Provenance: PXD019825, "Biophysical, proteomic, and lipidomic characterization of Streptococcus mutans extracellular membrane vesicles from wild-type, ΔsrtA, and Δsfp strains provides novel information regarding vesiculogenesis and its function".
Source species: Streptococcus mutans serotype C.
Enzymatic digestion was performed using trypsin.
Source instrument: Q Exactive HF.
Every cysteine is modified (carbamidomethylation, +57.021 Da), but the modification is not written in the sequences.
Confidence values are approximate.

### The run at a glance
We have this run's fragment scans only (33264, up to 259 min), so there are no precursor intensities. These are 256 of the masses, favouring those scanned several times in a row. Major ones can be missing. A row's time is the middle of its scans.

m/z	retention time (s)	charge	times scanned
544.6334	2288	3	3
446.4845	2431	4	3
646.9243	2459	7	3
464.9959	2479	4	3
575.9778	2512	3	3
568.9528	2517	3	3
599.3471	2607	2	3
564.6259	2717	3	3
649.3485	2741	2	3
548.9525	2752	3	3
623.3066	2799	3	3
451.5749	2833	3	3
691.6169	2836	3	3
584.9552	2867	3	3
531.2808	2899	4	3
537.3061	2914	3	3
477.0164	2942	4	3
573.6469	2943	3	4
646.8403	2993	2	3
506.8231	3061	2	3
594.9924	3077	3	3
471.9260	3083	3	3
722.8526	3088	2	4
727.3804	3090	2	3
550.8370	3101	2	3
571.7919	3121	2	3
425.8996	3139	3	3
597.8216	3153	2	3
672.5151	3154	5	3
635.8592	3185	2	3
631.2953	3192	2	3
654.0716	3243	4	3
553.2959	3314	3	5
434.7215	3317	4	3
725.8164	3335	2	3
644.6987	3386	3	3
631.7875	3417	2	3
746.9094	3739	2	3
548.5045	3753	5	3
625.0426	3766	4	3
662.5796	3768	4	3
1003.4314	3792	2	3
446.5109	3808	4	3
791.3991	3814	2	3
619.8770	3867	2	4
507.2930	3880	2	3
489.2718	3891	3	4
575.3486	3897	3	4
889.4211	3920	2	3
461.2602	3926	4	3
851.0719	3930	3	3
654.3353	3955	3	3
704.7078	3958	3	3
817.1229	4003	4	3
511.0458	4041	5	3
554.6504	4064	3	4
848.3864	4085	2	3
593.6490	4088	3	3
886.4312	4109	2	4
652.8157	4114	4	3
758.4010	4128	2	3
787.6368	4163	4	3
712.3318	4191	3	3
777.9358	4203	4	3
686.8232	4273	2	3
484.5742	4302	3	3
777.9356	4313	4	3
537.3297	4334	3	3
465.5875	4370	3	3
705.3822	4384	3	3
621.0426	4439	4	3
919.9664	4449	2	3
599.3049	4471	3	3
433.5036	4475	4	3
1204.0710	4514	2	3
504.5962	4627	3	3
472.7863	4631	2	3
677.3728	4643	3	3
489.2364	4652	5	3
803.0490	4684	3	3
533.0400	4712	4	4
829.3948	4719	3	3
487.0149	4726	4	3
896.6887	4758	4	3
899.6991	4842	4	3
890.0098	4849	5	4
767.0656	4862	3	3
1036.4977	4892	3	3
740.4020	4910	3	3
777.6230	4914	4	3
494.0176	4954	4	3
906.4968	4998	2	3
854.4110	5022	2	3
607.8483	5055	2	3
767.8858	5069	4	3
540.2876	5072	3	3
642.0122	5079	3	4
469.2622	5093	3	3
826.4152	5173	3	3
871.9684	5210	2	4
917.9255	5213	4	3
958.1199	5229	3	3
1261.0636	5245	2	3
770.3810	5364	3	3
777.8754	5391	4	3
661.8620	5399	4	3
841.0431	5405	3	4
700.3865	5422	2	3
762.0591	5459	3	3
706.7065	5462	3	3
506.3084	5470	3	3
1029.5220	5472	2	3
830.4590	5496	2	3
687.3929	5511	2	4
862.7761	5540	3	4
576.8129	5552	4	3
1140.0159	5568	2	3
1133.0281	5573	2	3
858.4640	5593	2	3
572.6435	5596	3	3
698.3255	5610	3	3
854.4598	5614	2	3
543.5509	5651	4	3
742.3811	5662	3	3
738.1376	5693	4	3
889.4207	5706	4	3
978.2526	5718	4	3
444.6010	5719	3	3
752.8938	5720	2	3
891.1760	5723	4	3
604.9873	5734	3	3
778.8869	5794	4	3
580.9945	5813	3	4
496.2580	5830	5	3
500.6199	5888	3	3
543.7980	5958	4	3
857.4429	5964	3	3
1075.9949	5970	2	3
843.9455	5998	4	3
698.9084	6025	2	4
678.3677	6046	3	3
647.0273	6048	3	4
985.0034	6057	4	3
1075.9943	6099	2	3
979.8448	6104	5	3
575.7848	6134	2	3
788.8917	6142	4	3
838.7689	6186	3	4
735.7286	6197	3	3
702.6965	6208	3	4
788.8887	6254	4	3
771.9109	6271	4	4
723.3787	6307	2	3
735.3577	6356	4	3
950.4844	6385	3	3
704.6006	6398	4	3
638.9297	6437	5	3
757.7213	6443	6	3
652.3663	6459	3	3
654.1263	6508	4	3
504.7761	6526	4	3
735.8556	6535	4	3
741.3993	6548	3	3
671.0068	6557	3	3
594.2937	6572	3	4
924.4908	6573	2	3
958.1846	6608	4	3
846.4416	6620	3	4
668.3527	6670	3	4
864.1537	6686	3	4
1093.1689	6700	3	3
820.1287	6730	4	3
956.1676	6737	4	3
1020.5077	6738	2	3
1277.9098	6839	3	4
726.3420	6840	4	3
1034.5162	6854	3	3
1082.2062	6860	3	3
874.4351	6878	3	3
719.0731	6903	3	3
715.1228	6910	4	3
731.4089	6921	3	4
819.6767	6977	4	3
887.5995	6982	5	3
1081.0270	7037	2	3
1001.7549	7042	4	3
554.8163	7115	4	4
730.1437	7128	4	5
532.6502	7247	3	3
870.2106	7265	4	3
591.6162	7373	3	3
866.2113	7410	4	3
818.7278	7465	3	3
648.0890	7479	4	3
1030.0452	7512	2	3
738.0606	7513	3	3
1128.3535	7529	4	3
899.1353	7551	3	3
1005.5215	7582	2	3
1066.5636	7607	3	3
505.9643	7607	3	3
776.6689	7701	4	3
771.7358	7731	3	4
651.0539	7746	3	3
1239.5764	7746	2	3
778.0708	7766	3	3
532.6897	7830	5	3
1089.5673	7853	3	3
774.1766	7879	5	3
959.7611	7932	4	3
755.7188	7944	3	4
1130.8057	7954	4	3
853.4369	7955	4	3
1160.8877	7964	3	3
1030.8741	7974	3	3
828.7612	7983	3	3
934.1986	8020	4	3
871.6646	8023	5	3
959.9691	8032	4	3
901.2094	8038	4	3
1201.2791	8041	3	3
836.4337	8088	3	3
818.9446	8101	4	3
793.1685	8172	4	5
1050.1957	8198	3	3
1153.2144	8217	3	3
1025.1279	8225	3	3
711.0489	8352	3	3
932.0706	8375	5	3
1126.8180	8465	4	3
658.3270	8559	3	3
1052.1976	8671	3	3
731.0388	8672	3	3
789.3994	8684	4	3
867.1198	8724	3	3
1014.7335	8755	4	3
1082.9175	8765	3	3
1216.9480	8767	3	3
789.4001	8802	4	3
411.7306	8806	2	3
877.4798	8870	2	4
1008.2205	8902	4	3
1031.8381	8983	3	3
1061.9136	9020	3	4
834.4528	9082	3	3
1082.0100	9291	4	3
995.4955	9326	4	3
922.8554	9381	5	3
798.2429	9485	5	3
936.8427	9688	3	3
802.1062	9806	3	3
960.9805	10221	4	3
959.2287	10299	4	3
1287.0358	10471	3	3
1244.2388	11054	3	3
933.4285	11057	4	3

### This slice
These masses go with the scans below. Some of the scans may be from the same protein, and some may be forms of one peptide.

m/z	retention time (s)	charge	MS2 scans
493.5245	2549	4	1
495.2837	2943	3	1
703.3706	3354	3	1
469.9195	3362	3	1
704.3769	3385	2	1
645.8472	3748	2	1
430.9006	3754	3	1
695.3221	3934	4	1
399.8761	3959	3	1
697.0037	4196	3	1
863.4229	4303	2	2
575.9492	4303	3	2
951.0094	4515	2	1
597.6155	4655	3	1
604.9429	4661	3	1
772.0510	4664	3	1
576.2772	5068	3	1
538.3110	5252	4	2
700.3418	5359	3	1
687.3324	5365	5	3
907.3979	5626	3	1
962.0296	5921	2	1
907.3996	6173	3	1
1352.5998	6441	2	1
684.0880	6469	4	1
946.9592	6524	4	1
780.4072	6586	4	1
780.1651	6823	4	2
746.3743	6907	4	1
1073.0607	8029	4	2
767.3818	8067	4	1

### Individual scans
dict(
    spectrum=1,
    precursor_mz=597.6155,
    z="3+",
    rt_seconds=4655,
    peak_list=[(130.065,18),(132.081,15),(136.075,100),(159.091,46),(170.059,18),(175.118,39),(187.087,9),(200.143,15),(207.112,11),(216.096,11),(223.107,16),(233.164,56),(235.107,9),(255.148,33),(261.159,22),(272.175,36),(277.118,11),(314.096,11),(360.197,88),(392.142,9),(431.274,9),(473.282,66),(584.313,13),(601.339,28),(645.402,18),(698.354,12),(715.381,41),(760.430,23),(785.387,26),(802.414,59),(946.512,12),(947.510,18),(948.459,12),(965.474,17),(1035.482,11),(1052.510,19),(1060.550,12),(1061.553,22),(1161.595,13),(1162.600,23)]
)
Proposed peptide: LFEDSFSYSNQLGQR
Reliability: 0.99
Fragment matches: imm. Y (136.075), y1 (175.118), internal-SF-CO (207.112), a2 (233.164), internal-SF (235.107), b2 (261.159), internal-FE (277.118), y3 (360.197), internal-FED (392.142), y4 (473.282), y5-NH3 (584.313), y5 (601.339), y6-NH3 (698.354), y6 (715.381), y7-NH3 (785.387), y7 (802.414), y8 (965.474), y9-NH3 (1035.482), y9 (1052.510)
Apparently also in the isolation window: WLGGTLTNWDTIQKR, charge 3, m/z 596.99; its peaks: y3 (431.274), y5 (645.402), y6 (760.430), y7 (946.512), y8 (1060.550), y9 (1161.595)

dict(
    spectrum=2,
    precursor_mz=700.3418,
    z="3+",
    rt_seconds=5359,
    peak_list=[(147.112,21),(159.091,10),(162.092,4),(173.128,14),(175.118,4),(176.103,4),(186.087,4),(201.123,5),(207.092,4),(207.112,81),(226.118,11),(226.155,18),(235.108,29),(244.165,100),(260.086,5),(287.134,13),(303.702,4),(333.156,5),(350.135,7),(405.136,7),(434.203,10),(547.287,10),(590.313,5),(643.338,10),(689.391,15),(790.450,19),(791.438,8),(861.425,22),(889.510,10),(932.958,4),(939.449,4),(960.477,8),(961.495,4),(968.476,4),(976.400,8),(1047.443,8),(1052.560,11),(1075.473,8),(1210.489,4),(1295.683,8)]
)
Proposed peptide: YADGSYFDKYVTGQFIPK
Reliability: 0.99
Fragment matches: y1 (147.112), internal-VT-CO (173.128), internal-GQ (186.087), internal-VT (201.123), a2 (207.112), y2-H2O (226.155), b2 (235.108), y2 (244.165), internal-DGS (260.086), internal-TGQ (287.134), internal-GQF (333.156), b3 (350.135), internal-TGQF (434.203), y6 (689.391), y7 (790.450), y8 (889.510), y16++ (932.958), y17++ (968.476), b9 (1047.443), y9 (1052.560), b10 (1210.489), y11 (1295.683)

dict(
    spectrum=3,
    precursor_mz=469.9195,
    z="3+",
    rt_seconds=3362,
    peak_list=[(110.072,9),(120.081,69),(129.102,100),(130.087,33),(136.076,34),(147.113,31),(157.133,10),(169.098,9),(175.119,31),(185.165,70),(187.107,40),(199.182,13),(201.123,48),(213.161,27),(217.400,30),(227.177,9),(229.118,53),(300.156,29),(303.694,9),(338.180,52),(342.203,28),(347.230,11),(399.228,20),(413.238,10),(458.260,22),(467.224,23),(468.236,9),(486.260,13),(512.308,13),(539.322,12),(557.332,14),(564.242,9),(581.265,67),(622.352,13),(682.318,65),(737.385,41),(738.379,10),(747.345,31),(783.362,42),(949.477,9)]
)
Proposed peptide: IVEVALTTNEYR
Reliability: 0.99
Fragment matches: imm. Y (136.076), y1 (175.119), a2 (185.165), internal-VE-CO (201.123), b2 (213.161), internal-VE (229.118), internal-EVA (300.156), y2 (338.180), b3 (342.203), internal-EVAL (413.238), y3 (467.224), b5 (512.308), y4-NH3 (564.242), y4 (581.265), y5 (682.318), y6 (783.362), y8-H2O (949.477)

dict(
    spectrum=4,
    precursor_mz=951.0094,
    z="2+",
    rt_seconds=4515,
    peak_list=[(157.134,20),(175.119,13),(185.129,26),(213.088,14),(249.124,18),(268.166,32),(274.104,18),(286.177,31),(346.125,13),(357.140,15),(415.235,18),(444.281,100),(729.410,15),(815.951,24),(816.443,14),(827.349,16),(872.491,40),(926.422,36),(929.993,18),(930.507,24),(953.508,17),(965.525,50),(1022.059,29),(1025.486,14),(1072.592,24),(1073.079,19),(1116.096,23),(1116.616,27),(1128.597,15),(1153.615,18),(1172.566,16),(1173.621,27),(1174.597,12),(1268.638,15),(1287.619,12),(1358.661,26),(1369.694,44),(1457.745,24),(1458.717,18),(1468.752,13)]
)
Proposed peptide: ALTFVTDSSHIDAVPSIK
Reliability: 0.90
Fragment matches: a2 (157.134), b2 (185.129), internal-TF (249.124), b3-H2O (268.166), b3 (286.177), b4-H2O (415.235), y4 (444.281), y7 (729.410), y11 (1153.615), y12 (1268.638), b12 (1287.619), b13 (1358.661), y13 (1369.694), b14 (1457.745), y14 (1468.752)

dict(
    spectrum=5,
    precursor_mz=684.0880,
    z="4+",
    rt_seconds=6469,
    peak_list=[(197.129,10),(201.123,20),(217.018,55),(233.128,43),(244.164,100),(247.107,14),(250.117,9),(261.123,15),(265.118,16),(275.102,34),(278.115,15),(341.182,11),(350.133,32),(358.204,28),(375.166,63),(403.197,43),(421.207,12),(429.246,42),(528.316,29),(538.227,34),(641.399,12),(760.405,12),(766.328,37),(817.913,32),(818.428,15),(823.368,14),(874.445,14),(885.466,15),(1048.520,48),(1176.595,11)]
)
Proposed peptide: EYGVPYNYLDITEKYDELVANPK
Reliability: 0.99
Fragment matches: internal-VP (197.129), internal-PY-CO (233.128), y2 (244.164), internal-YN-CO (250.117), internal-PY (261.123), a2 (265.118), b2-H2O (275.102), internal-YN (278.115), y3-NH3 (341.182), b3 (350.133), y3 (358.204), internal-PYN (375.166), internal-EKY-H2O (403.197), internal-EKY (421.207), y4 (429.246), y5 (528.316), internal-PYNY (538.227), y6 (641.399), y13++ (760.405), y14++ (817.913), b7 (823.368), y15++ (874.445), y8 (885.466), y9 (1048.520)

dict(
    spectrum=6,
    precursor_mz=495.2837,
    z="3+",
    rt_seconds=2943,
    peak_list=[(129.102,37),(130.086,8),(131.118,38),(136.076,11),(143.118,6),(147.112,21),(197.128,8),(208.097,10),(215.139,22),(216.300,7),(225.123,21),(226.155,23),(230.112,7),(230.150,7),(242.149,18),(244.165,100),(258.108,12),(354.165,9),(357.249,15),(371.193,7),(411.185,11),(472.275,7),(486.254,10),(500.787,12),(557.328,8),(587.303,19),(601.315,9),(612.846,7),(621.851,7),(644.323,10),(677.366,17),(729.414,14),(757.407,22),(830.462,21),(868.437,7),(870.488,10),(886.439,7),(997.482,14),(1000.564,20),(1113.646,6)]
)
Proposed peptide: LQELGLTKEDIPK
Reliability: 0.99
Fragment matches: y1-H2O (129.102), y1-NH3 (130.086), y1 (147.112), internal-LT-H2O (197.128), internal-LT (215.139), b2-NH3 (225.123), y2-H2O (226.155), internal-QE-CO (230.112), internal-TK (230.150), b2 (242.149), y2 (244.165), internal-QE (258.108), b3-NH3 (354.165), y3 (357.249), b3 (371.193), y4 (472.275), internal-KEDI (486.254), y9++ (500.787), y10++ (557.328), y5 (601.315), y11-H2O++ (612.846), y11++ (621.851), y12-NH3++ (677.366), y6 (729.414), y7 (830.462), y9 (1000.564), y10 (1113.646)

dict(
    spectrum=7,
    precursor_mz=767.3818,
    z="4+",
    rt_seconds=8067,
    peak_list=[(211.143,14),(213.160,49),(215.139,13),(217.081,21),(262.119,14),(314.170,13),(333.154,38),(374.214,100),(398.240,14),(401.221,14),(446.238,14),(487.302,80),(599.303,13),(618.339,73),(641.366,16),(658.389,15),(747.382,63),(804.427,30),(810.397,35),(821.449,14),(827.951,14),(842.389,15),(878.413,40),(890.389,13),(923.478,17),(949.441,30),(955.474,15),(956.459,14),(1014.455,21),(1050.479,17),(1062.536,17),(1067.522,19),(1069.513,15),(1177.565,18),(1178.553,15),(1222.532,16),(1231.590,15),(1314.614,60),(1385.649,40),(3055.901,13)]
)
Proposed peptide: VLFNALYFADGNENLAHDLAMEMIAQR
Reliability: 0.90
Fragment matches: b2 (213.160), internal-FN (262.119), internal-FNA (333.154), y3 (374.214), internal-LFNA (446.238), y4 (487.302), y5 (618.339), b6-NH3 (641.366), b6 (658.389), y6 (747.382), b7-NH3 (804.427), b7 (821.449), y7 (878.413), y8 (949.441), y18++ (1014.455), y9 (1062.536), y10 (1177.565), y11 (1314.614), y12 (1385.649)

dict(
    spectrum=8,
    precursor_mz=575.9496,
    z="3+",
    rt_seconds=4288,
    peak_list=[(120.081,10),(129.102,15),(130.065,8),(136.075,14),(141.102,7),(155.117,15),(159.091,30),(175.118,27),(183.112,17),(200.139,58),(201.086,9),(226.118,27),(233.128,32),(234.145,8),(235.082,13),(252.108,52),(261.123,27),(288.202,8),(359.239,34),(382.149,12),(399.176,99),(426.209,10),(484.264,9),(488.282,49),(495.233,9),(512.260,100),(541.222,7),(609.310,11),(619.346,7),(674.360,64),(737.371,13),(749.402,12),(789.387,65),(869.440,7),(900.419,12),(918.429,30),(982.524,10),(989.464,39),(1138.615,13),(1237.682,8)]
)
Proposed peptide: NHFIPQAEDWEALR
Reliability: 0.99
Fragment matches: imm. F (120.081), imm. W (159.091), y1 (175.118), internal-AE (201.086), internal-PQ (226.118), b2-NH3 (235.082), b2 (252.108), y2 (288.202), y3 (359.239), b3-NH3 (382.149), b3 (399.176), a4 (484.264), y4 (488.282), y8++ (495.233), b4 (512.260), internal-PQAED (541.222), b5 (609.310), y5 (674.360), b6 (737.371), y6 (789.387), y7-H2O (900.419), y7 (918.429), y8 (989.464)

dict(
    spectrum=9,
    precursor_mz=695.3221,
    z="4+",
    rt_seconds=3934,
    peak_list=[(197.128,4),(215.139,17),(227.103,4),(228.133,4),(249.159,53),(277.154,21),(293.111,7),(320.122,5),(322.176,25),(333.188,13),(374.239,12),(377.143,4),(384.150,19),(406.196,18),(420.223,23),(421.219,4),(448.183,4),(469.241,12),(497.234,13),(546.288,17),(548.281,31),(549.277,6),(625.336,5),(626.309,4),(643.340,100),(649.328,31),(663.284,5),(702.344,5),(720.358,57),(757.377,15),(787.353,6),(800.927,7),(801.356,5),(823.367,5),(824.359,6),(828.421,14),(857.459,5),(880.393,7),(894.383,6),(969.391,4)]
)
Proposed peptide: LYELNPEHM[Oxidation]THGYWYANPGDNIK
Reliability: 0.90
Fragment matches: internal-PE (227.103), internal-LN (228.133), a2 (249.159), b2 (277.154), internal-YE (293.111), y6++ (322.176), y3 (374.239), internal-NPGD (384.150), b3 (406.196), internal-PGDNI (497.234), y5 (546.288), y6-H2O (625.336), y6-NH3 (626.309), y6 (643.340), y7 (757.377), b13++ (801.356), y8 (828.421)

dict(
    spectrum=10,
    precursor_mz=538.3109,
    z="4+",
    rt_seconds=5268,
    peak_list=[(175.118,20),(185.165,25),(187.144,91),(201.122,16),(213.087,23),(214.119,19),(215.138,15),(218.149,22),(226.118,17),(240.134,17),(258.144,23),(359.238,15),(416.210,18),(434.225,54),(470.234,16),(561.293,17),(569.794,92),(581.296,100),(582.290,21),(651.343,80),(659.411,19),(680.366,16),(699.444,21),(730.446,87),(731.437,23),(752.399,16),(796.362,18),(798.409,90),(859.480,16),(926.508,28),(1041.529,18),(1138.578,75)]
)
Proposed peptide: VKTLSLGVTIPDKFYELAR
Reliability: 0.90
Fragment matches: y1 (175.118), internal-TL-CO (187.144), internal-LS (201.122), internal-PD (213.087), internal-TL (215.138), internal-SLG-H2O (240.134), internal-SLG (258.144), y3 (359.238), y9++ (569.794), y5 (651.343), b7 (699.444), y6 (798.409), y7 (926.508), y8 (1041.529), y9 (1138.578)

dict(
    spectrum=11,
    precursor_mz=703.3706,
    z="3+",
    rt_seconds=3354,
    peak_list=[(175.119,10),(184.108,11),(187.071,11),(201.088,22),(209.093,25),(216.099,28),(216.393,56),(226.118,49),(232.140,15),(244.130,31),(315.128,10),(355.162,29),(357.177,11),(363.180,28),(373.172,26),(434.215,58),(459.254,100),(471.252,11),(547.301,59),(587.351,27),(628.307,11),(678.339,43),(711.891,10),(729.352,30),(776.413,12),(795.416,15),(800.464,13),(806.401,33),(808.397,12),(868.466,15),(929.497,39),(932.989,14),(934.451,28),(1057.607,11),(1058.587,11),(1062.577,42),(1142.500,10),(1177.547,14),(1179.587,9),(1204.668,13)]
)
Proposed peptide: DKEALEAFFKENVKPNTK
Reliability: 0.99
Fragment matches: b2-H2O (226.118), b2 (244.130), b3-H2O (355.162), b3 (373.172), y4 (459.254), y5 (587.351), y12++ (711.891), y13++ (776.413), y7 (800.464), y15++ (868.466), y8 (929.497), y16++ (932.989), y9 (1057.607), b10 (1179.587), y10 (1204.668)

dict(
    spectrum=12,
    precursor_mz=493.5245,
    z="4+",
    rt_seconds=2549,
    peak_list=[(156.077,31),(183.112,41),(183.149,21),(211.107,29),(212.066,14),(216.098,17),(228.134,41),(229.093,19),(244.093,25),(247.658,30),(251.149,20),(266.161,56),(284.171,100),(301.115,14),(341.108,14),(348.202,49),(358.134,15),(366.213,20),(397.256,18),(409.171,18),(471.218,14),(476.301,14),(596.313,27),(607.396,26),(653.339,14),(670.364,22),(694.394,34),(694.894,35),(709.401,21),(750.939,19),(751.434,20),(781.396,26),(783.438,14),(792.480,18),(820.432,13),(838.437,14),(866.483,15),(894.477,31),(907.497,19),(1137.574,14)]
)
Proposed peptide: LNNEINRPIN[Deamidated]GQIPLHK
Reliability: 0.95
Fragment matches: b2-NH3 (211.107), b2 (228.134), y4++ (247.658), y2-H2O (266.161), y2 (284.171), internal-N[Deamidated]GQ (301.115), internal-PLH (348.202), internal-NNE (358.134), y3 (397.256), b4 (471.218), y4-H2O (476.301), y5 (607.396), y12++ (694.394), y12++ M+1 (694.894), y13++ (750.939), y13++ M+1 (751.434), y7 (792.480), y8 (907.497)

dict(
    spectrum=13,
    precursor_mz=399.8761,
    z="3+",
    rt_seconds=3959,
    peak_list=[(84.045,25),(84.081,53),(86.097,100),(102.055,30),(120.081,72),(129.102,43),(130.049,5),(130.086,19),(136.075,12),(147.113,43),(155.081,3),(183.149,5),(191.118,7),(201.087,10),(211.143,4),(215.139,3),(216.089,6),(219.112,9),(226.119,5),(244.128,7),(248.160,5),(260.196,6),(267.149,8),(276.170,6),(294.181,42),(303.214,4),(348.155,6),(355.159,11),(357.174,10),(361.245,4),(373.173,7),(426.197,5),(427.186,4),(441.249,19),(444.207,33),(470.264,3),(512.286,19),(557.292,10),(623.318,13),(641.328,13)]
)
Against scan 11, the neutral mass is about 910.48 Da lighter. The peaks in common include scan 11's b2 and b3. Moved by the same mass: scan 11's y10 to 294.181 (y2 here).
Proposed peptide: DKEALEAFFK
Reliability: 0.99
Fragment matches: imm. E-H2O (84.045), imm. K-NH3 (84.081), imm. L/I (86.097), imm. E (102.055), imm. F (120.081), y1-H2O (129.102), y1-NH3 (130.086), y1 (147.113), internal-AF-CO (191.118), internal-EA (201.087), internal-AF (219.112), b2-H2O (226.119), b2 (244.128), y2-H2O (276.170), y2 (294.181), internal-EAF (348.155), b3-H2O (355.159), b3 (373.173), b4-H2O (426.197), b4-NH3 (427.186), y3 (441.249), b4 (444.207), y4 (512.286), b5 (557.292), y5-H2O (623.318), y5 (641.328)

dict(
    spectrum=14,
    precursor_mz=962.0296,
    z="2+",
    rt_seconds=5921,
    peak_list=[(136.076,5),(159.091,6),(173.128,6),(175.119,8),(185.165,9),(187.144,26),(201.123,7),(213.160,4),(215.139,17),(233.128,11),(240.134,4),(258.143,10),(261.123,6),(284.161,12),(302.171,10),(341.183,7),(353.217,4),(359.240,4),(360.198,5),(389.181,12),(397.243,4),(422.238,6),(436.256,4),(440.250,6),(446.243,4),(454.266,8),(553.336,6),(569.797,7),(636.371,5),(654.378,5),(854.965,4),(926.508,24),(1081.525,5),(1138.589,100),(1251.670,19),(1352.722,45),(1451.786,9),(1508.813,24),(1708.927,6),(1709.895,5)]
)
Against scan 10, the neutral mass is about 227.17 Da lighter. Recurring here: scan 10's y1, y3, y7, y9 and y9++.
Proposed peptide: TLSLGVTIPDKFYELAR
Reliability: 0.99
Fragment matches: imm. Y (136.076), internal-LS-CO (173.128), y1 (175.119), a2 (187.144), internal-LS (201.123), b2 (215.139), internal-SLG-H2O (240.134), internal-SLG (258.143), b3-H2O (284.161), b3 (302.171), internal-PDK (341.183), y3 (359.240), b4-H2O (397.243), b5-H2O (454.266), b6-H2O (553.336), y9++ (569.797), b7-H2O (654.378), y15++ (854.965), y7 (926.508), y9 (1138.589), y10 (1251.670), y11 (1352.722), y12 (1451.786), y13 (1508.813), y15 (1708.927)

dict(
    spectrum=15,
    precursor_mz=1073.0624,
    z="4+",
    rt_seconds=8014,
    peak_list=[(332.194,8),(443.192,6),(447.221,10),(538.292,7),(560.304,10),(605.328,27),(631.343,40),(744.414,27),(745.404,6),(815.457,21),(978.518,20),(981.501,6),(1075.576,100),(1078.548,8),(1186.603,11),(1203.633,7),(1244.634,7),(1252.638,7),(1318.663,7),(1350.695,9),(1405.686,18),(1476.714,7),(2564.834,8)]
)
Proposed peptide: SFIKEPDNFLNSLTLVNSLHSFPVLASDQPYAIALDGQK
Reliability: 0.90
Fragment matches: y3 (332.194), y4 (447.221), y10++ (538.292), y5 (560.304), b5 (605.328), y6 (631.343), y7 (744.414), y8 (815.457), y9 (978.518), y10 (1075.576), y11-NH3 (1186.603), y11 (1203.633), b22++ (1252.638), y12 (1318.663), b24++ (1350.695), y13 (1405.686), y14 (1476.714)

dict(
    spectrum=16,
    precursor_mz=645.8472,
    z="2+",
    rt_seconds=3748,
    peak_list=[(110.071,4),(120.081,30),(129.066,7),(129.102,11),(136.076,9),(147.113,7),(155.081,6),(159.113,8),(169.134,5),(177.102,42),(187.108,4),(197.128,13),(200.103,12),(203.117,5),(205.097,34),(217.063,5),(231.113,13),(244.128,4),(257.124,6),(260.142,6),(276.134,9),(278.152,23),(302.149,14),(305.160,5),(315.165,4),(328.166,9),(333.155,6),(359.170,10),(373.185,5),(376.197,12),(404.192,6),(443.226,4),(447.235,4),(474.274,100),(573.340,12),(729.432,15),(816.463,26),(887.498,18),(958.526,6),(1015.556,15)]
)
Proposed peptide: GFAGAASGVVPVMK
Reliability: 0.99
Fragment matches: imm. F (120.081), internal-AG (129.066), y1-H2O (129.102), y1 (147.113), internal-VP-CO (169.134), a2 (177.102), internal-VP (197.128), internal-AGA (200.103), b2 (205.097), internal-SGV (244.128), y2-H2O (260.142), b3 (276.134), y2 (278.152), a4 (305.160), internal-ASGV (315.165), internal-PVM (328.166), b4 (333.155), a5 (376.197), b5 (404.192), y4 (474.274), y5 (573.340), y7 (729.432), y8 (816.463), y9 (887.498), y11 (1015.556)

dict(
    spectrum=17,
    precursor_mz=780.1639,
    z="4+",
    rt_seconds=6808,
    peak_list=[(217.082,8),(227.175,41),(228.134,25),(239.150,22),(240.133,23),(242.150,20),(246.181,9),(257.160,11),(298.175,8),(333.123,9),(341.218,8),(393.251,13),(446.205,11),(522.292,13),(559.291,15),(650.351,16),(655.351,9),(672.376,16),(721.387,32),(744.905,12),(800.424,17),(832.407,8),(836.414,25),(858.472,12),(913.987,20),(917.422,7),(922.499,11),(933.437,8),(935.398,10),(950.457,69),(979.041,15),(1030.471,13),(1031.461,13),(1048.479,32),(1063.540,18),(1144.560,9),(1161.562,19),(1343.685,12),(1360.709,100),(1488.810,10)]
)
Proposed peptide: IIMSNLCSEILQVQKPSLINDAQEFVK
Reliability: 0.99
Fragment matches: internal-SE (217.082), b2 (227.175), internal-NL (228.134), internal-LQ (242.150), y2 (246.181), internal-QK (257.160), internal-PSL (298.175), internal-MSN (333.123), internal-LQV (341.218), y3 (393.251), internal-IMSN (446.205), y4 (522.292), b5 (559.291), y5 (650.351), b6-NH3 (655.351), b6 (672.376), y6 (721.387), y13++ (744.905), y14-NH3++ (800.424), b7 (832.407), y7 (836.414), y15++ (858.472), y16-NH3++ (913.987), y16++ (922.499), y8-NH3 (933.437), y8 (950.457), y17++ (979.041), b9-H2O (1030.471), b9-NH3 (1031.461), b9 (1048.479), y9 (1063.540), b10 (1161.562), y12-NH3 (1343.685), y12 (1360.709), y13 (1488.810)

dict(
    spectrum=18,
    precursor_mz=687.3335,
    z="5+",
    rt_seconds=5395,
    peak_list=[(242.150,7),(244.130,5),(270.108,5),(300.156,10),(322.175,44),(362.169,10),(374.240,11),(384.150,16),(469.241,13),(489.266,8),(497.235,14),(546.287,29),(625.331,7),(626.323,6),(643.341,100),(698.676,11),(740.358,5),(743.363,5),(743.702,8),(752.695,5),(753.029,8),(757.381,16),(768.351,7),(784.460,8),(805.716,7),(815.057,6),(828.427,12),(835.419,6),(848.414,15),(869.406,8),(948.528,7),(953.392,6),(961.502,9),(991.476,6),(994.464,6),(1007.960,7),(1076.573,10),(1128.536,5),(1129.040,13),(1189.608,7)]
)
Against scan 9, the neutral mass is about 654.37 Da heavier. Shared peaks include that scan's y3, y5, y6, y6++, y7 and y8. Moved by the same mass, divided by the ion's charge: that scan's b13++ to 1128.536 (b20++ here).
Proposed peptide: AGISVDKLYELNPEHMTHGYWYANPGDNIK
Reliability: 0.90
Fragment matches: b3 (242.150), internal-DK (244.130), internal-PGD (270.108), y6++ (322.175), y3 (374.240), internal-NPGD (384.150), y4 (489.266), internal-PGDNI (497.235), y5 (546.287), y6-H2O (625.331), y6-NH3 (626.323), y6 (643.341), y7-NH3 (740.358), b20+++ (752.695), b20+++ M+1 (753.029), y7 (757.381), b8 (784.460), y8 (828.427), y9 (991.476), y17-H2O++ (1007.960), b10 (1076.573), b20++ (1128.536), b20++ M+1 (1129.040)

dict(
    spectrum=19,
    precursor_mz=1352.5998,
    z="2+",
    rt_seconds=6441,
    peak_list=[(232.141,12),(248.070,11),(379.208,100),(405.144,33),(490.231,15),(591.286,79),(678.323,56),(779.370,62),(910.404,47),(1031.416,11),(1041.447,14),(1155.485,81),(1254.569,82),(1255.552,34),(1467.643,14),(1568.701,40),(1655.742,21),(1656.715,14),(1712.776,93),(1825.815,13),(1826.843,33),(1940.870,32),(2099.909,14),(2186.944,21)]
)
Proposed peptide: MGTDISCNLGSTNVVNMMTSPDFGR
Reliability: 0.99
Fragment matches: y2 (232.141), internal-SC (248.070), y3 (379.208), b4 (405.144), y5 (591.286), y6 (678.323), y7 (779.370), y8 (910.404), b10-H2O (1031.416), y9 (1041.447), y10 (1155.485), y11 (1254.569), y13 (1467.643), y14 (1568.701), y15 (1655.742), y16 (1712.776), y19 (2099.909), y20 (2186.944)

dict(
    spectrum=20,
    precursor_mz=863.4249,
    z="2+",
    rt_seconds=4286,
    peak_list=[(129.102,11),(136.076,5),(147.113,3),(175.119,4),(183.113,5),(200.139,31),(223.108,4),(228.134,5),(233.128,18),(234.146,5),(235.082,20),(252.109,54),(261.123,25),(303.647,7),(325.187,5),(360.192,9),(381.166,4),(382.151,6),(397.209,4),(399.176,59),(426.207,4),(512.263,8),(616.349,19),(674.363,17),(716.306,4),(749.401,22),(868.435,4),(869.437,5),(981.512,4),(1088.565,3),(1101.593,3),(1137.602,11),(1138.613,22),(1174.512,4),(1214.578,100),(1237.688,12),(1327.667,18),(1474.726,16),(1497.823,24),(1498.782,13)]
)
Same neutral mass as scan 8, in a different charge state and at about the same time. Shared peaks include that scan's b2, b3, b4, y1 and y5.
Proposed peptide: NHFIPQAEDWEALR
Reliability: 0.90
Fragment matches: y1 (175.119), b2-NH3 (235.082), b2 (252.109), b3-H2O (381.166), b3-NH3 (382.151), b3 (399.176), b4 (512.263), y5 (674.363), y10 (1214.578), y11 (1327.667), y12 (1474.726)

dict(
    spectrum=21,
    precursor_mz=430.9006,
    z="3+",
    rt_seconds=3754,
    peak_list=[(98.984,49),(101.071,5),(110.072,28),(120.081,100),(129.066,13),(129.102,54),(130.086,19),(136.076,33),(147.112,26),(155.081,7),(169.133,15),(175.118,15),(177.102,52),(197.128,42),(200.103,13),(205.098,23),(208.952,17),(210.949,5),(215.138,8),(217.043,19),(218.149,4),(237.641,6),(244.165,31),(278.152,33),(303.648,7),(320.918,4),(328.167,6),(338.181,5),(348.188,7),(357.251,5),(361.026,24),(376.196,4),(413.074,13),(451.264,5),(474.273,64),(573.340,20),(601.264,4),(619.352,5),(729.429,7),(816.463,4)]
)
Same neutral mass as scan 16, at another charge and at about the same time. Shared peaks include scan 16's b2, y1, y2, y4, y5, y7 and y8.
Proposed peptide: GFAGAASGVVPVMK
Reliability: 0.99
Fragment matches: internal-AG-CO (101.071), imm. F (120.081), internal-AG (129.066), y1-H2O (129.102), y1-NH3 (130.086), y1 (147.112), internal-VP-CO (169.133), a2 (177.102), internal-VP (197.128), internal-AGA (200.103), b2 (205.098), y4++ (237.641), y2 (278.152), internal-PVM (328.167), y4 (474.273), y5 (573.340), b8-H2O (601.264), y7 (729.429), y8 (816.463)

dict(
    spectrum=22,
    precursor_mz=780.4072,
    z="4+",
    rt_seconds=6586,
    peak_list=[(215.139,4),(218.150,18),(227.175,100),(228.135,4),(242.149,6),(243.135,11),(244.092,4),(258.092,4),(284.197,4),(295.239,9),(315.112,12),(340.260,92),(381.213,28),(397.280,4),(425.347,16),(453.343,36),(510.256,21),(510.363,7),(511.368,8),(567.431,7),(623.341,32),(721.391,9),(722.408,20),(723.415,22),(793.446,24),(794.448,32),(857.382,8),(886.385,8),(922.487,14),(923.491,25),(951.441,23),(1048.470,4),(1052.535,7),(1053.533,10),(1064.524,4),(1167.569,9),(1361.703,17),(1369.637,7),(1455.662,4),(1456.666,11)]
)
Compared with scan 17, this peptide measures about 0.97 Da heavier. The peaks in common include that scan's b2, b9 and y6. Moved by the same mass: scan 17's y8 to 951.441, y9 to 1064.524, y12 to 1361.703.
Proposed peptide: IIMSNLCSEILQVQKPSLIN[Deamidated]DAQEFVK
Reliability: 0.55
Fragment matches: b2 (227.175), y6 (721.391), y8 (951.441), b9 (1048.470), y9 (1064.524), y12 (1361.703)

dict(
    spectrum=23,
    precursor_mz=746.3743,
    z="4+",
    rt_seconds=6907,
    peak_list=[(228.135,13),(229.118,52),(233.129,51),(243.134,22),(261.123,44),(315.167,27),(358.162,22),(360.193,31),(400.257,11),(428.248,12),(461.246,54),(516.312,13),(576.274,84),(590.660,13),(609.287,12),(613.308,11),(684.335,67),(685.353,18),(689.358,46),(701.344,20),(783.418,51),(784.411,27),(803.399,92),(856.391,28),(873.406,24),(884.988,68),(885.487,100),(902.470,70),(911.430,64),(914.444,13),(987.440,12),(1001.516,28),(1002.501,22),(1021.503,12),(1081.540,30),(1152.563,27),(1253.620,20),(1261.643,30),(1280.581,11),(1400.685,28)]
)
Proposed peptide: DLETEISKLQQESGYPYVVNIDTANR
Reliability: 0.90
Fragment matches: internal-NI (228.135), b2 (229.118), internal-YP-CO (233.129), internal-LE (243.134), internal-YP (261.123), b3 (358.162), internal-PYV (360.193), y4 (461.246), y5 (576.274), y6 (689.358), y7 (803.399), y8 (902.470), b19-H2O++ (1081.540), y22-H2O++ (1253.620), y11 (1261.643)

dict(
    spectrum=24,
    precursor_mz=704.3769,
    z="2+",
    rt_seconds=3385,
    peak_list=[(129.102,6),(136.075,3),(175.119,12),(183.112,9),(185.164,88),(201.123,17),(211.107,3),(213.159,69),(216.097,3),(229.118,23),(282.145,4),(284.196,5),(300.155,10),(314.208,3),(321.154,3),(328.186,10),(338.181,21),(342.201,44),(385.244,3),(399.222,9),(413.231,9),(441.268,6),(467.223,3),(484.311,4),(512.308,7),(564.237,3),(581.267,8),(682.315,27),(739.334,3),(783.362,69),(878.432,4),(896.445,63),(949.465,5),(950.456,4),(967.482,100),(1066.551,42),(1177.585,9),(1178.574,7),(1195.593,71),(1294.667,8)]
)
Same neutral mass as scan 3, at another charge and at about the same time. Recurring here: scan 3's b3, b5, y1, y2, y3, y4, y5 and y6.
Proposed peptide: IVEVALTTNEYR
Reliability: 0.99
Fragment matches: imm. Y (136.075), y1 (175.119), a2 (185.164), internal-VE-CO (201.123), internal-VE-H2O (211.107), b2 (213.159), internal-TN (216.097), internal-VE (229.118), internal-EVA-H2O (282.145), internal-VAL (284.196), internal-EVA (300.155), a3 (314.208), y2-NH3 (321.154), internal-VEV (328.186), y2 (338.181), b3 (342.201), internal-VALT (385.244), internal-VEVA (399.222), b4 (441.268), y3 (467.223), a5 (484.311), b5 (512.308), y4-NH3 (564.237), y4 (581.267), y5 (682.315), y6 (783.362), y7-H2O (878.432), y7 (896.445), y8-H2O (949.465), y8-NH3 (950.456), y8 (967.482), y9 (1066.551), y10-H2O (1177.585), y10-NH3 (1178.574), y10 (1195.593), y11 (1294.667)

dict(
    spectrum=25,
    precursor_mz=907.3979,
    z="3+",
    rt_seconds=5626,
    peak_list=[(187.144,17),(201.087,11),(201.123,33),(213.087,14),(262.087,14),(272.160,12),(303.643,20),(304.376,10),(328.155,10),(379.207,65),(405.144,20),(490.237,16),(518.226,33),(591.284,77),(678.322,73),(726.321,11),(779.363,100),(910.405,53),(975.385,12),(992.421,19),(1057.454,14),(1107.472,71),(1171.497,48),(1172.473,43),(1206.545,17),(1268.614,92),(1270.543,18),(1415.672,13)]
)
Compared with scan 19, this peptide measures about 15.99 Da heavier. Recurring here: that scan's b4, y3, y5, y6, y7 and y8. Moved by the same mass: scan 19's y9 to 1057.454, y10 to 1171.497, y11 to 1270.543.
Proposed peptide: MGTDISCNLGSTNVVNM[Oxidation]MTSPDFGR
Reliability: 0.90
Fragment matches: internal-IS (201.123), internal-PD (213.087), internal-NM[Oxidation] (262.087), y3 (379.207), b4 (405.144), b5 (518.226), y5 (591.284), y6 (678.322), y7 (779.363), y8 (910.405), b9-NH3 (975.385), b9 (992.421), y9 (1057.454), y10 (1171.497), y11-CH4SO (1206.545), y11 (1270.543)

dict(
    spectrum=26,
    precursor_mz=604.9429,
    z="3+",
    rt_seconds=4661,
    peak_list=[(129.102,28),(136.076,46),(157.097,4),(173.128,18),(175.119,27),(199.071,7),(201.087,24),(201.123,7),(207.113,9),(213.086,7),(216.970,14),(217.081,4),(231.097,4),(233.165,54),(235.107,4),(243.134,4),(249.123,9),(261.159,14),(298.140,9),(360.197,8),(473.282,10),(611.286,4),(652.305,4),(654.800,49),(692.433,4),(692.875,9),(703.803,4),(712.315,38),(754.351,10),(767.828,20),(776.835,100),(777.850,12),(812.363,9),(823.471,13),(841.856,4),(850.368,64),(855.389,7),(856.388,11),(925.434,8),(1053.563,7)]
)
Proposed peptide: no confident match

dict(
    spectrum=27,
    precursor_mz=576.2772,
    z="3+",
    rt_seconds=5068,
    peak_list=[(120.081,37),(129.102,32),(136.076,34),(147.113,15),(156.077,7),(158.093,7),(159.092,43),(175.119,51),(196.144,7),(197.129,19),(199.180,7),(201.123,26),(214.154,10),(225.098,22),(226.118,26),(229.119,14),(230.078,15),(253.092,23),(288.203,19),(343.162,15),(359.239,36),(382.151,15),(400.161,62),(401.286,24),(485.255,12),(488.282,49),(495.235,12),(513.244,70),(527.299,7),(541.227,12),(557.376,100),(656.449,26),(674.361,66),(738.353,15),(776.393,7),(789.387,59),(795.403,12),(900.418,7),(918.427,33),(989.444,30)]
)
Compared with scan 20, this peptide measures about 0.97 Da heavier. Recurring here: that scan's y1 and y5. Moved by the same mass: that scan's b3 to 400.161, b4 to 513.244.
Proposed peptide: N[Deamidated]HFIPQAEDWEALR
Reliability: 0.98
Fragment matches: imm. F (120.081), y1-NH3 (158.093), imm. W (159.092), y1 (175.119), a2 (225.098), internal-PQ (226.118), b2 (253.092), y2 (288.203), y3 (359.239), b3-H2O (382.151), b3 (400.161), y4 (488.282), y8++ (495.235), b4 (513.244), internal-PQAED (541.227), y5 (674.361), b6 (738.353), y6 (789.387), y7-H2O (900.418), y7 (918.427)

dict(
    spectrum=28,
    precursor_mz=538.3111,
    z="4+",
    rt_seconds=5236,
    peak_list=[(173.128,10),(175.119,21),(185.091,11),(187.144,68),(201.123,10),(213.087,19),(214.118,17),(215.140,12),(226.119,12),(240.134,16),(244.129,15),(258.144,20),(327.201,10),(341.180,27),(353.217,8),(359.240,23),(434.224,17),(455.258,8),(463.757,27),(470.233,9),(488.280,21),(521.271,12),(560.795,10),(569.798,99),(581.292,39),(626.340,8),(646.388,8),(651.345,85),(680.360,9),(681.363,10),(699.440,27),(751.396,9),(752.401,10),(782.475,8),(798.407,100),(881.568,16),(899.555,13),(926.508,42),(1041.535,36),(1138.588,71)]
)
Same precursor as scan 10. The peaks in common include that scan's y1, y3, y5, y6, y7, y8, y9 and y9++.
Proposed peptide: VKTLSLGVTIPDKFYELAR
Reliability: 0.99
Fragment matches: internal-LS-CO (173.128), y1 (175.119), internal-PD-CO (185.091), internal-TL-CO (187.144), internal-LS (201.123), internal-PD (213.087), internal-TL (215.140), internal-SLG-H2O (240.134), internal-DK (244.129), internal-SLG (258.144), internal-PDK (341.180), y3 (359.240), y7++ (463.757), y4 (488.280), y8++ (521.271), y9-H2O++ (560.795), y9++ (569.798), y10++ (626.340), y5 (651.345), b7 (699.440), y6 (798.407), b9 (899.555), y7 (926.508), y8 (1041.535), y9 (1138.588)

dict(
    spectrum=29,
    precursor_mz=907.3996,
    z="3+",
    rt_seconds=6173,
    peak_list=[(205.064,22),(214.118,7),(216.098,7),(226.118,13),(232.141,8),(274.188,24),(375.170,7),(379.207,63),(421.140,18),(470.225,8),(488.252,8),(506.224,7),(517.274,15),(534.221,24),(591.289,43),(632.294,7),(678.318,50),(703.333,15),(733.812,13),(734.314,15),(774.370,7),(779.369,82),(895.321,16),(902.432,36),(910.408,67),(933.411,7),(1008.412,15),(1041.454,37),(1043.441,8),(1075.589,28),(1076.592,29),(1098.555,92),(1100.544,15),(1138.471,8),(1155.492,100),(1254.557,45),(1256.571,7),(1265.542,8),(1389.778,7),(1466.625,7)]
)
Same precursor as scan 25, but 9 min later. A modification may sit on another residue here, which would move the fragments between the two sites. The peaks in common include scan 25's y3, y5, y6, y7 and y8.
Proposed peptide: M[Oxidation]GTDISCNLGSTNVVNMMTSPDFGR
Reliability: 0.99
Fragment matches: b2 (205.064), internal-NV (214.118), internal-TN (216.098), y2 (232.141), y3 (379.207), b4 (421.140), b5-CH4SO (470.225), b5 (534.221), y5 (591.289), y6 (678.318), y7 (779.369), b8 (895.321), y8 (910.408), b9 (1008.412), y9 (1041.454), y10-NH3 (1138.471), y10 (1155.492), y11 (1254.557), b14 (1466.625)

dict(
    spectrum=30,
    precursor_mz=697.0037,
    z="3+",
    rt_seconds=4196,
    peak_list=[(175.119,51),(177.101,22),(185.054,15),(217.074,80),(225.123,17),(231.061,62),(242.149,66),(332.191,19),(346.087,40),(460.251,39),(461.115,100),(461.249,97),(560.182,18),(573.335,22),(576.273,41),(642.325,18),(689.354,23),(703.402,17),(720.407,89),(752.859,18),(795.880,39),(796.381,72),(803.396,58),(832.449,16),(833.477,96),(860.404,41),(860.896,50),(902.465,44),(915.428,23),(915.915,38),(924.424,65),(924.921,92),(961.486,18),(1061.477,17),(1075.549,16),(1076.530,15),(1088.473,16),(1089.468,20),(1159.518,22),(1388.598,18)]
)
Proposed peptide: no peptide assigned

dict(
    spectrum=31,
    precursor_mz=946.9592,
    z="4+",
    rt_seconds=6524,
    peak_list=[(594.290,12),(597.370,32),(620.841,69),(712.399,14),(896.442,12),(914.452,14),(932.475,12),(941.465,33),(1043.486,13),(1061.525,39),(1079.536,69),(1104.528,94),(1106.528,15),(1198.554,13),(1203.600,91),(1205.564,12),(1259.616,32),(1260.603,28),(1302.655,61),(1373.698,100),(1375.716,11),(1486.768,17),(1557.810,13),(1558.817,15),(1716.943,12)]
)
Proposed peptide: ELDKPTFTFPTICSNCSAGTAIAVVYNDDHSLLK
Reliability: 0.90
Fragment matches: internal-PTFTF (594.290), y5 (597.370), y6 (712.399), b8-H2O (914.452), b8 (932.475), y8 (941.465), b9-H2O (1061.525), b9 (1079.536), y9 (1104.528), y10 (1203.600), b11-H2O (1259.616), b11-NH3 (1260.603), y11 (1302.655), y12 (1373.698), y13 (1486.768), y14 (1557.810), y14 M+1 (1558.817)

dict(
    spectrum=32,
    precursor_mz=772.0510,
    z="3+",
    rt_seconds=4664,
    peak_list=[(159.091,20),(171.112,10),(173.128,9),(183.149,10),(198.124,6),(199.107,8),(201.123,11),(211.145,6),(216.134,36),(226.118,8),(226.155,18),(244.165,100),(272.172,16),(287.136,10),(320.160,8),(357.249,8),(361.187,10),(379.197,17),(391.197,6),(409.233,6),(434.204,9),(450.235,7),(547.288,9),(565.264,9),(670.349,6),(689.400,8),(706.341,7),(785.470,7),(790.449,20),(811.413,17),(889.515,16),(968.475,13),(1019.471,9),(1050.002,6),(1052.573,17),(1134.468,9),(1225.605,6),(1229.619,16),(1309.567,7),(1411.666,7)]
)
Relative to scan 2, the neutral mass is about 215.13 Da heavier. The peaks in common include scan 2's y2, y6, y7, y8, y9 and y17++. Moved by the same mass: that scan's b2 to 450.235 (b4 here), b3 to 565.264 (b5 here).
Proposed peptide: SKYADGSYFDKYVTGQFIPK
Reliability: 0.99
Fragment matches: internal-VT-CO (173.128), internal-IP-CO (183.149), b2-H2O (198.124), b2-NH3 (199.107), internal-VT (201.123), internal-IP (211.145), b2 (216.134), y2-H2O (226.155), y2 (244.165), internal-TGQ (287.136), y3 (357.249), b3-H2O (361.187), b3 (379.197), internal-FDK (391.197), internal-TGQF (434.204), b4 (450.235), b5 (565.264), y6 (689.400), y7 (790.449), y8 (889.515), y17++ (968.475), y18++ (1050.002), y9 (1052.573), b10 (1134.468)

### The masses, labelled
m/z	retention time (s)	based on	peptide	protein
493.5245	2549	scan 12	LNNEINRPIN[Deamidated]GQIPLHK	Ribonucleoside-diphosphate reductase (Q8DV42)
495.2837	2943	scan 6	LQELGLTKEDIPK	Glycerol dehydrogenase (A0AAX1K409)
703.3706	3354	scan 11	DKEALEAFFKENVKPNTK	Ribonucleoside-diphosphate reductase (Q8DV42)
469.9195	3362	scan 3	IVEVALTTNEYR	Glycerol dehydrogenase (A0AAX1K409)
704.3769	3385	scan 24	IVEVALTTNEYR	Glycerol dehydrogenase (A0AAX1K409)
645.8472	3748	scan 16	GFAGAASGVVPVMK	Ribonucleoside-diphosphate reductase (Q8DV42)
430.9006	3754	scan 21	GFAGAASGVVPVMK	Ribonucleoside-diphosphate reductase (Q8DV42)
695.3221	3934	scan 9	LYELNPEHM[Oxidation]THGYWYANPGDNIK	LysM peptidoglycan-binding domain-containing protein (A0AAX1K4R4)
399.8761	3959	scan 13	DKEALEAFFK	Ribonucleoside-diphosphate reductase (Q8DV42)
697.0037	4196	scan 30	unlabelled	-
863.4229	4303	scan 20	NHFIPQAEDWEALR	Ribonucleoside-diphosphate reductase (Q8DV42)
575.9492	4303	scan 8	NHFIPQAEDWEALR	Ribonucleoside-diphosphate reductase (Q8DV42)
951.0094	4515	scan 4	ALTFVTDSSHIDAVPSIK	Ribonucleoside-diphosphate reductase (Q8DV42)
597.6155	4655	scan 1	LFEDSFSYSNQLGQR	Ribonucleoside-diphosphate reductase (Q8DV42)
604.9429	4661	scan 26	unlabelled	-
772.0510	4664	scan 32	SKYADGSYFDKYVTGQFIPK	Ribonucleoside-diphosphate reductase (Q8DV42)
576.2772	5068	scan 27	N[Deamidated]HFIPQAEDWEALR	Ribonucleoside-diphosphate reductase (Q8DV42)
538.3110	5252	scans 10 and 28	VKTLSLGVTIPDKFYELAR	Ribonucleoside-diphosphate reductase (Q8DV42)
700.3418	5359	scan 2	YADGSYFDKYVTGQFIPK	Ribonucleoside-diphosphate reductase (Q8DV42)
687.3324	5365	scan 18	AGISVDKLYELNPEHMTHGYWYANPGDNIK	LysM peptidoglycan-binding domain-containing protein (A0AAX1K4R4)
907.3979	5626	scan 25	MGTDISCNLGSTNVVNM[Oxidation]MTSPDFGR	Ribonucleoside-diphosphate reductase (Q8DV42)
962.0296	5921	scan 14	TLSLGVTIPDKFYELAR	Ribonucleoside-diphosphate reductase (Q8DV42)
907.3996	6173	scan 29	M[Oxidation]GTDISCNLGSTNVVNMMTSPDFGR	Ribonucleoside-diphosphate reductase (Q8DV42)
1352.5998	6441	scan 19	MGTDISCNLGSTNVVNMMTSPDFGR	Ribonucleoside-diphosphate reductase (Q8DV42)
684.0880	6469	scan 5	EYGVPYNYLDITEKYDELVANPK	Ribonucleoside-diphosphate reductase (Q8DV42)
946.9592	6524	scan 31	ELDKPTFTFPTICSNCSAGTAIAVVYNDDHSLLK	Glycerol dehydrogenase (A0AAX1K409)
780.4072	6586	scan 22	IIMSNLCSEILQVQKPSLIN[Deamidated]DAQEFVK (uncertain)	Ribonucleoside-diphosphate reductase (Q8DV42), if the peptide is right
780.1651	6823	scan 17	IIMSNLCSEILQVQKPSLINDAQEFVK	Ribonucleoside-diphosphate reductase (Q8DV42)
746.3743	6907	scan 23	DLETEISKLQQESGYPYVVNIDTANR	Ribonucleoside-diphosphate reductase (Q8DV42)
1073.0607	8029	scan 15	SFIKEPDNFLNSLTLVNSLHSFPVLASDQPYAIALDGQK	SseB family protein (A0AAX1K266)
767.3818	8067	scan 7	VLFNALYFADGNENLAHDLAMEMIAQR	Ribonucleoside-diphosphate reductase (Q8DV42)

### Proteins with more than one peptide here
- Scans 1, 2, 4, 5, 7, 8, 10, 11, 12, 13, 14, 16, 17, 19, 20, 21, 23, 25, 27, 28, 29 and 32: 16 peptides of Ribonucleoside-diphosphate reductase (SMU_668c, Q8DV42). These scans cover residues 14-48, 124-150, 217-245, 277-295, 311-333, 343-368, 376-427, 435-452, 520-539 and 549-562 of its 719 residues. Scan 22 may belong here too.
- Scans 3, 6, 24 and 31: 3 peptides of Glycerol dehydrogenase (IGS65_001785, A0AAX1K409). These scans cover residues 106-139 and 316-340 of its 363 residues.
- Scans 9 and 18: 2 peptides of LysM peptidoglycan-binding domain-containing protein (IGS65_004570, A0AAX1K4R4). These scans cover residues 129-158 of its 160 residues.